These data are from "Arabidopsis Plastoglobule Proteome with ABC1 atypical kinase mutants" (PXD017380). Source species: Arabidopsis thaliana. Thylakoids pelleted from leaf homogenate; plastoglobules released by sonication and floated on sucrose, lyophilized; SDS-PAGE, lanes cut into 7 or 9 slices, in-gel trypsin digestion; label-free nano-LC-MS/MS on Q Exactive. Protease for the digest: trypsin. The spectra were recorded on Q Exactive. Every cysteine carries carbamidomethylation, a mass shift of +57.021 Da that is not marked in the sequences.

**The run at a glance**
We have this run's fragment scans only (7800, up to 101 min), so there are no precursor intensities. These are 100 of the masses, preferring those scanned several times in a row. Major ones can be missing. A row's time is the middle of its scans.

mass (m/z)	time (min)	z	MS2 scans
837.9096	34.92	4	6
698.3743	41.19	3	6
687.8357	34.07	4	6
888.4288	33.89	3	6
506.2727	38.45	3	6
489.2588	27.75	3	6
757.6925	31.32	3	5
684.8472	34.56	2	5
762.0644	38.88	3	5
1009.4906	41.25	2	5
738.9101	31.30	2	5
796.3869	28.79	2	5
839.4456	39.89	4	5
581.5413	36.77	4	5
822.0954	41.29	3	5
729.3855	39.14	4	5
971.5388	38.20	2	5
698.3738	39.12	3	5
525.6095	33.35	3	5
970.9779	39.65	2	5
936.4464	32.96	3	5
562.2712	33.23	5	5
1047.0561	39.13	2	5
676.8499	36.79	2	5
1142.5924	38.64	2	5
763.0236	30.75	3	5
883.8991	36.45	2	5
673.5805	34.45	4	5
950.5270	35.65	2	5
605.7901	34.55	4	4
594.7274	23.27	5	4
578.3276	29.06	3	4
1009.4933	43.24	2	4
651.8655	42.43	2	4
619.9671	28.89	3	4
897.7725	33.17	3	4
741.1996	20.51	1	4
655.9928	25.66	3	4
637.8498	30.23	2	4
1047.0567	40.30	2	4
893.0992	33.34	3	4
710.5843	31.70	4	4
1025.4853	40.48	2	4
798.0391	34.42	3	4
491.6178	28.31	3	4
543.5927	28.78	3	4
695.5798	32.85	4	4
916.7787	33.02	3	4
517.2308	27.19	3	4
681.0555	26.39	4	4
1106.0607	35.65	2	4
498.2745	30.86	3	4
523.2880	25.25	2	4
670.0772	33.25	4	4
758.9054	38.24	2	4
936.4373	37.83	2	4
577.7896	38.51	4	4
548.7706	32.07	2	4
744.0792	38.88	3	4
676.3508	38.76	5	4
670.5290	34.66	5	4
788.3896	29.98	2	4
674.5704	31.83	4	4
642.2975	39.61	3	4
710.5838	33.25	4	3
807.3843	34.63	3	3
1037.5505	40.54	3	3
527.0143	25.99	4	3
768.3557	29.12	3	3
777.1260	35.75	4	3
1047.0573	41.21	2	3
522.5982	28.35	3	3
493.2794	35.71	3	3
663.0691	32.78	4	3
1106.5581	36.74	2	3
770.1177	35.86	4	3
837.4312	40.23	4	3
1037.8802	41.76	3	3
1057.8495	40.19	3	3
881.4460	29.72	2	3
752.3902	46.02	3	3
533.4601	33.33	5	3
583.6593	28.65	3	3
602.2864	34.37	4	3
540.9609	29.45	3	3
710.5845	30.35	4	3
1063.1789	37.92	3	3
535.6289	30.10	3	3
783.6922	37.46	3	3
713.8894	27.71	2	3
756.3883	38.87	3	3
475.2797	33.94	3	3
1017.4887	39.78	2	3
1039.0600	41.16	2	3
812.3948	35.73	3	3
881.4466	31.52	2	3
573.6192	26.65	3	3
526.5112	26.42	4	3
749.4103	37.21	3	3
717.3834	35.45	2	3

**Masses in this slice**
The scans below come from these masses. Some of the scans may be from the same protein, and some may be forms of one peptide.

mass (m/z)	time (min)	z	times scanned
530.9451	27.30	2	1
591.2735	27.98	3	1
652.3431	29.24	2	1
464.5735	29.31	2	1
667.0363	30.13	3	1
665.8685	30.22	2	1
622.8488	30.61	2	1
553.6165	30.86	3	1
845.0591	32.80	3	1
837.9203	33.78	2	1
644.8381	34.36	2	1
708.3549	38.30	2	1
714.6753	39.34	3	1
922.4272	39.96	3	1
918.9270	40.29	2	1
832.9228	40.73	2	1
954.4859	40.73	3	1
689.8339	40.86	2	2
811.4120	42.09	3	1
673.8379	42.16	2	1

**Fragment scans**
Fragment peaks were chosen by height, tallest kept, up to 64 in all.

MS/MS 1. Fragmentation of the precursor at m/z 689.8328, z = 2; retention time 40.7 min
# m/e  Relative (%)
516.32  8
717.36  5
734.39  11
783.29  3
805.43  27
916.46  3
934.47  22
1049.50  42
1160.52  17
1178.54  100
Annotated peaks:
y4	516.32
y5-NH3	717.36
y5	734.39
y6	805.43
y7-H2O	916.46
y7	934.47
y8	1049.50
y9-H2O	1160.52
y9	1178.54
Candidate: SIEDEAW(+31.99)DLLR
Assignment confidence: good, 90%

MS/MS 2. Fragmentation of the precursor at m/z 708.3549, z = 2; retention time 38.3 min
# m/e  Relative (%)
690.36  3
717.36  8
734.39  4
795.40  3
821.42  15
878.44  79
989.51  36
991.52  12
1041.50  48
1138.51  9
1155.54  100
Annotated peaks:
y5-NH3	717.36
y5	734.39
y6	821.42
y7	878.44
y8	1041.50
y9-NH3	1138.51
y9	1155.54
Candidate: LFNYGSW(+31.99)EVLR
Assignment confidence: good, 85%

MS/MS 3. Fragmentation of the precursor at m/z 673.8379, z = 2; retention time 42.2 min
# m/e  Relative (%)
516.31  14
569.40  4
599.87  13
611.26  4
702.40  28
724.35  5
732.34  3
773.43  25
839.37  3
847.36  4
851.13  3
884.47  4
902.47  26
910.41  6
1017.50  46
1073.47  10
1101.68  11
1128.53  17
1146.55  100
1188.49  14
Against scan 1, the neutral mass is about 31.99 Da lighter. Shifted by that mass: scan 1's y5 to 702.40, y6 to 773.43, y7 to 902.47, y8 to 1017.50, y9 to 1146.55.
Annotated peaks:
y5	702.40
y6	773.43
y7-H2O	884.47
y7	902.47
y8	1017.50
y9-H2O	1128.53
y9	1146.55
Candidate: SIEDEAWDLLR
Assignment confidence: firm, 99%

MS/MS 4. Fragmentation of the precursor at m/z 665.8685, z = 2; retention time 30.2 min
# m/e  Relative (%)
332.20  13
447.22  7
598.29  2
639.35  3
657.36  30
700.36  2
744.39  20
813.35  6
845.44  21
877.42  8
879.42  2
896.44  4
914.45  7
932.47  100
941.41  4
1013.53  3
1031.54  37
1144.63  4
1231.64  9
Annotated peaks:
y3	332.20
y4	447.22
y6-H2O	639.35
y6	657.36
y7	744.39
y8	845.44
y9-H2O	914.45
y9	932.47
y10-H2O	1013.53
y10	1031.54
y11	1144.63
Candidate: VSLVSTSPIDGQK
Assignment confidence: firm, 99%

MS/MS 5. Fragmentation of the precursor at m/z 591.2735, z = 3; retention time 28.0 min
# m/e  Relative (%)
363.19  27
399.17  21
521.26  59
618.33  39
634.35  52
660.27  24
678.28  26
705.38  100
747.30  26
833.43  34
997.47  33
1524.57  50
Annotated peaks:
y3	363.19
y5	521.26
y6	634.35
b6-H2O	660.27
b6	678.28
y7	705.38
b7-H2O	747.30
y8	833.43
Candidate: QSAEFDSSSQAISASEK
Assignment confidence: good, 90%

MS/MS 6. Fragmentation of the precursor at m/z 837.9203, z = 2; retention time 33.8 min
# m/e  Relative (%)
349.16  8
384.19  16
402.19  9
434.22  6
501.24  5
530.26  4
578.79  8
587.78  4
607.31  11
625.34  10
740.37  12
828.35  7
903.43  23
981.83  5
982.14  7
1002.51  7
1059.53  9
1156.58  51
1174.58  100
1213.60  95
Annotated peaks:
b6-H2O	501.24
y9 2+	530.26
y10 2+	578.79
y11 2+	607.31
y5	625.34
y6	740.37
y7	903.43
y8	1002.51
y9	1059.53
y10	1156.58
y11	1213.60
Candidate: YGAGIGPGVYDIH(+15.99)SPR
Assignment confidence: speculative, 25%
Competing matches: YGAGIGPGVYDIHSP(+15.99)R [speculative, 15%]

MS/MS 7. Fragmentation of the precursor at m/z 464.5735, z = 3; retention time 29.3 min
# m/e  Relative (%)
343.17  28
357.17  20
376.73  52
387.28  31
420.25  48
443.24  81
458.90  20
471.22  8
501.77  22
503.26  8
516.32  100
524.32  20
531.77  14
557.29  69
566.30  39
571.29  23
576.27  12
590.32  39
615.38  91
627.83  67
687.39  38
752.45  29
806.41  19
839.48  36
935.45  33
Annotated peaks:
y6 2+	376.73
y3	387.28
y7 2+	420.25
parent-NH3 3+	458.90
y8 2+	501.77
y4	516.32
y9-H2O 2+	557.29
y9 2+	566.30
y5	615.38
y6	752.45
y7	839.48
Candidate: M(+15.99)LEYSHVEVLR
Assignment confidence: firm, 99%

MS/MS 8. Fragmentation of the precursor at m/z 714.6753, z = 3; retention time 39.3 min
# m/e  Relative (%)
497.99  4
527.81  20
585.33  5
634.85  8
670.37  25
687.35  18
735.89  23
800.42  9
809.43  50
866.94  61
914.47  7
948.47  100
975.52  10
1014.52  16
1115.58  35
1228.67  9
Annotated peaks:
y9 2+	527.81
y10 2+	585.33
y11 2+	634.85
y12 2+	670.37
y13 2+	735.89
y14-H2O 2+	800.42
y14 2+	809.43
y15 2+	866.94
y16 2+	948.47
Candidate: DMYDFMAVDRPSTPLIDR
Assignment confidence: good, 90%

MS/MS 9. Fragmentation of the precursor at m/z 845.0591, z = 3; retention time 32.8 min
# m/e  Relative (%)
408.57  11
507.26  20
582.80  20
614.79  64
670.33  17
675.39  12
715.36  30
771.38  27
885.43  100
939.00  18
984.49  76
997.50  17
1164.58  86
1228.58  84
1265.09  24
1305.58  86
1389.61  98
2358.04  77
Annotated peaks:
y4	507.26
y10 2+	614.79
y5	670.33
y6	771.38
y7	885.43
y8	984.49
y10-CH4SO	1164.58
y10	1228.58
b12	1305.58
Candidate: IYEAHVGMSSTEPM(+15.99)VNTYANFR
Assignment confidence: good, 90%

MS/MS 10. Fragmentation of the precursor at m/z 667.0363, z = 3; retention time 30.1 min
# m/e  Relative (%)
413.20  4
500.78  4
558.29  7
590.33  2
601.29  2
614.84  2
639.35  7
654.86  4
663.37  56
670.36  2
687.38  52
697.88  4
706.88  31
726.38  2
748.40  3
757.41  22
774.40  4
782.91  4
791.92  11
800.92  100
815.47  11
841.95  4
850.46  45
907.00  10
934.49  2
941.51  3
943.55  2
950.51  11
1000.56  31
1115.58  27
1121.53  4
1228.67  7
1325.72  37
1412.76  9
Relative to scan 4, the neutral mass is about 668.36 Da heavier. Moved by the same mass: scan 4's y3 to 1000.56 (y10 here), y4 to 1115.58 (y11 here), y6 to 1325.72 (y13 here), y7 to 1412.76 (y14 here).
Annotated peaks:
y10 2+	500.78
y11 2+	558.29
y6	590.33
y12 2+	614.84
int PIDGQK	639.35
y13-NH3 2+	654.86
y13 2+	663.37
y7-NH3	670.36
y7	687.38
y14-H2O 2+	697.88
y14 2+	706.88
y15-H2O 2+	748.40
y15 2+	757.41
y16-H2O 2+	791.92
y16 2+	800.92
y8	815.47
y17-NH3 2+	841.95
y17 2+	850.46
y18 2+	907.00
y19-H2O 2+	941.51
y19 2+	950.51
y10	1000.56
y11	1115.58
y12	1228.67
y13	1325.72
y14	1412.76
Candidate: VSLVSTSPIDGQKPGTSGLR
Assignment confidence: firm, 99%

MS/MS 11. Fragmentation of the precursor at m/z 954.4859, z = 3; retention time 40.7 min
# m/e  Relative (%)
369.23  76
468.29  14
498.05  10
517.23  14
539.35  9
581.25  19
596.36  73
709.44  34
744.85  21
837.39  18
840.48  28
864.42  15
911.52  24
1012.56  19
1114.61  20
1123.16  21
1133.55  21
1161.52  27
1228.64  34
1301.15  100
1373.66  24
Annotated peaks:
y3	369.23
y4	468.29
y6	596.36
y7	709.44
y8	840.48
y9	911.52
y10	1012.56
b20 2+	1133.55
b10-NH3	1161.52
y12	1228.64
y24 2+	1301.15
Candidate: FIPSNTFAHYDQVLDTTAMLGAVPPR
Assignment confidence: good, 90%

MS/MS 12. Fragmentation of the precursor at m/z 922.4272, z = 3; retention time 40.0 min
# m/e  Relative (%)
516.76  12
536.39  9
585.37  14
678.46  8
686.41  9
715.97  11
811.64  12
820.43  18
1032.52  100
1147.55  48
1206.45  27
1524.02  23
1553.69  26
Annotated peaks:
y10 2+	516.76
y8	820.43
y10	1032.52
y11	1147.55
Candidate: TVPLDGDDSM(+15.99)TEEVLDPDFGEAAIGR
Assignment confidence: tentative, 60%

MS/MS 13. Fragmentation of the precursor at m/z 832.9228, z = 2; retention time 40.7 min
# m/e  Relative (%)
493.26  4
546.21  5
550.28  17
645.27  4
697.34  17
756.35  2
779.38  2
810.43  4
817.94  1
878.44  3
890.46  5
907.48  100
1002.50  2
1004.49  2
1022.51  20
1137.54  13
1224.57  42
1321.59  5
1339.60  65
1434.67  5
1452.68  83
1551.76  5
Annotated peaks:
y4	493.26
y5	550.28
y6	697.34
y7	810.43
y8-NH3	890.46
y8	907.48
y9-H2O	1004.49
y9	1022.51
y10	1137.54
y11	1224.57
y12-H2O	1321.59
y12	1339.60
y13-H2O	1434.67
y13	1452.68
y14	1551.76
Candidate: IVLDSDDPLFGGFNR
Assignment confidence: firm, 99%

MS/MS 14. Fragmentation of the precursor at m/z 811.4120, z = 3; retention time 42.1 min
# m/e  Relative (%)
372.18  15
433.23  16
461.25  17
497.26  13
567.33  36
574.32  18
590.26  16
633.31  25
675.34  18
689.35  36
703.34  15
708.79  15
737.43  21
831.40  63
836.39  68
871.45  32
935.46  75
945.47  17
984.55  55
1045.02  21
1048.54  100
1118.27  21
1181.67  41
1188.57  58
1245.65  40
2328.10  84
Annotated peaks:
y5	574.32
b6	590.26
y6	689.35
b7	703.34
b8	831.40
y7	836.39
y8	935.46
y9-CH4SO	984.55
y9	1048.54
b11	1188.57
Candidate: AAGATW(+31.99)IQLDEPVLVM(+15.99)DLEGQK
Assignment confidence: tentative, 40%

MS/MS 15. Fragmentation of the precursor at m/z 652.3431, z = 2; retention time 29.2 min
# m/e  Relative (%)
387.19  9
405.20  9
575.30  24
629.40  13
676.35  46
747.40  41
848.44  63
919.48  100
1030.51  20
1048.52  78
Annotated peaks:
y3-H2O	387.19
y3	405.20
y5	575.30
y6	676.35
y7	747.40
y8	848.44
y9	919.48
y10-H2O	1030.51
y10	1048.52
Candidate: AALEATATGLEEK
Assignment confidence: firm, 99%

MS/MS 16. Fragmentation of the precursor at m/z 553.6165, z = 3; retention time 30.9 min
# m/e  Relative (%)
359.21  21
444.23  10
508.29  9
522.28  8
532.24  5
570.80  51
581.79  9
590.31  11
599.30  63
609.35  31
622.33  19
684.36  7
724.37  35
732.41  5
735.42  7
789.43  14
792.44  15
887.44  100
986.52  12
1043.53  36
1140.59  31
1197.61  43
Annotated peaks:
y3	359.21
y7 2+	444.23
y9 2+	522.28
int PGVYD	532.24
y10 2+	570.80
y11-H2O 2+	590.31
y11 2+	599.30
y5	609.35
y13 2+	684.36
y6	724.37
y7	887.44
y8	986.52
y9	1043.53
y10	1140.59
y11	1197.61
Candidate: YGAGIGPGVYDIHSPR
Assignment confidence: firm, 99%

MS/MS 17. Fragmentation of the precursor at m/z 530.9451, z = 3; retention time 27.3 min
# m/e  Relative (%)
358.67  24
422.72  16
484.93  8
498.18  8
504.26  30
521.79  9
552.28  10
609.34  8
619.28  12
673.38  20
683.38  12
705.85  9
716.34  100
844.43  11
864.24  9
Annotated peaks:
b6 2+	358.67
b7 2+	422.72
b5	619.28
b6	716.34
b7	844.43
Candidate: (+42.01)-M(+15.99)SRVSPKTVDDAVK
Assignment confidence: tentative, 40%
Competing matches: M(+15.99)PGVFVVKPDGSGQR selected as M+1 [speculative, 15%]

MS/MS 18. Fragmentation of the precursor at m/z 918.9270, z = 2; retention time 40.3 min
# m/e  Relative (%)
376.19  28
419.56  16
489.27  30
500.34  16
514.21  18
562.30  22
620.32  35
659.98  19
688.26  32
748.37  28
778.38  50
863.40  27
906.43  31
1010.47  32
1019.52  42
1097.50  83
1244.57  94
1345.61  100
Annotated peaks:
y4	489.27
y6	748.37
y7	863.40
y8	1010.47
y9	1097.50
y10	1244.57
y11	1345.61
Candidate: LTNYTFSFDQMLNDK
Assignment confidence: good, 90%

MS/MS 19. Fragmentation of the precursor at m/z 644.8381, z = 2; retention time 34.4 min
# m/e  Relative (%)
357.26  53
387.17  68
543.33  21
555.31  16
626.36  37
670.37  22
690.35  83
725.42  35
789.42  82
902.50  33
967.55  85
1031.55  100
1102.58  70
Annotated peaks:
y3	357.26
b3	387.17
y6-CH4SO	626.36
b6	670.37
y6	690.35
y7-CH4SO	725.42
y7	789.42
y8	902.50
y9-CH4SO	967.55
y9	1031.55
y10	1102.58
Candidate: WAELVADM(+15.99)PLK
Assignment confidence: firm, 98%

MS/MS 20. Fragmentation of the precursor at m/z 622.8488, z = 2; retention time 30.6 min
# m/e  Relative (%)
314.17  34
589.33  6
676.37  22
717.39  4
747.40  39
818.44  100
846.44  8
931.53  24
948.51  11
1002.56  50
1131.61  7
Annotated peaks:
b3	314.17
y5	589.33
y6	676.37
y7	747.40
y8	818.44
y9	931.53
y10	1002.56
y11	1131.61
Candidate: LEAIAASTIAER
Assignment confidence: firm, 99%

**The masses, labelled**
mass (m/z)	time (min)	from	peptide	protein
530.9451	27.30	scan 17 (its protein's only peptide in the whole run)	(+42.01)-M(+15.99)SRVSPKTVDDAVK (only a guess)	Ribosomal protein L1p/L10e family (A0A5S9X6F2), if the peptide is right (rests on one peptide)
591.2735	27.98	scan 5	QSAEFDSSSQAISASEK	SBE2.2
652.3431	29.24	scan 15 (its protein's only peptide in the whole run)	AALEATATGLEEK	XK2 (rests on one peptide)
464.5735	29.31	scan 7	M(+15.99)LEYSHVEVLR	EMB1027
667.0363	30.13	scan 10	VSLVSTSPIDGQKPGTSGLR	At1g70730
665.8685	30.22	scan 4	VSLVSTSPIDGQK	At1g70730
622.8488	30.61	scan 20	LEAIAASTIAER	AAA+ ATPase domain-containing protein (A0A178W8K7)
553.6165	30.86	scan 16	YGAGIGPGVYDIHSPR	MS1 (or a close relative)
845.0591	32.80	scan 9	IYEAHVGMSSTEPM(+15.99)VNTYANFR	SBE2.2
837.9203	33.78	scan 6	YGAGIGPGVYDIH(+15.99)SPR (only a guess)	MS1 (or a close relative), if the peptide is right
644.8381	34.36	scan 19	WAELVADM(+15.99)PLK	INVE
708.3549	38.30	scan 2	LFNYGSW(+31.99)EVLR	SBE2.2 (or a close relative)
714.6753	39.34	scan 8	DMYDFMAVDRPSTPLIDR	SBE2.2
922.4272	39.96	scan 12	TVPLDGDDSM(+15.99)TEEVLDPDFGEAAIGR (uncertain)	INVE, if the peptide is right
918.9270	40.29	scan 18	LTNYTFSFDQMLNDK	EMB1027
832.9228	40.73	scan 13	IVLDSDDPLFGGFNR	SBE2.2
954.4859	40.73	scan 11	FIPSNTFAHYDQVLDTTAMLGAVPPR	MS1
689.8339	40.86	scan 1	SIEDEAW(+31.99)DLLR	INVE
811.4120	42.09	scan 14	AAGATW(+31.99)IQLDEPVLVM(+15.99)DLEGQK (only a guess)	MS1, if the peptide is right
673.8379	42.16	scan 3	SIEDEAWDLLR	INVE

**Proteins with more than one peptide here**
- Scans 1, 3 and 19: 2 peptides of Alkaline/neutral invertase E, chloroplastic (INVE, Q9FK88). These scans cover residues 130-140 and 461-471 of its 617 residues. Scan 12 may belong here too.
- Scans 2, 5, 8, 9 and 13: 5 peptides of 1,4-alpha-glucan-branching enzyme 2-2, chloroplastic/amyloplastic (SBE2.2, Q9LZS3). These scans cover residues 49-65, 293-314, 420-430, 591-608 and 752-766 of its 805 residues. 1 of the peptides could also come from a close relative.
- Scans 4 and 10: 2 peptides of Probable phosphoglucomutase, cytoplasmic 2 (At1g70730, Q9SGC1). These scans cover residues 6-25 of its 585 residues.
- Scans 7 and 18: 2 peptides of Arginine--tRNA ligase, chloroplastic/mitochondrial (EMB1027, O23247). These scans cover residues 213-223 and 506-520 of its 642 residues.
- Scans 11 and 16: 2 peptides of 5-methyltetrahydropteroyltriglutamate--homocysteine methyltransferase 1 (MS1, O50008). These scans cover residues 56-81 and 689-704 of its 765 residues. 1 of the peptides could also come from a close relative. Scans 6 and 14 may belong here too.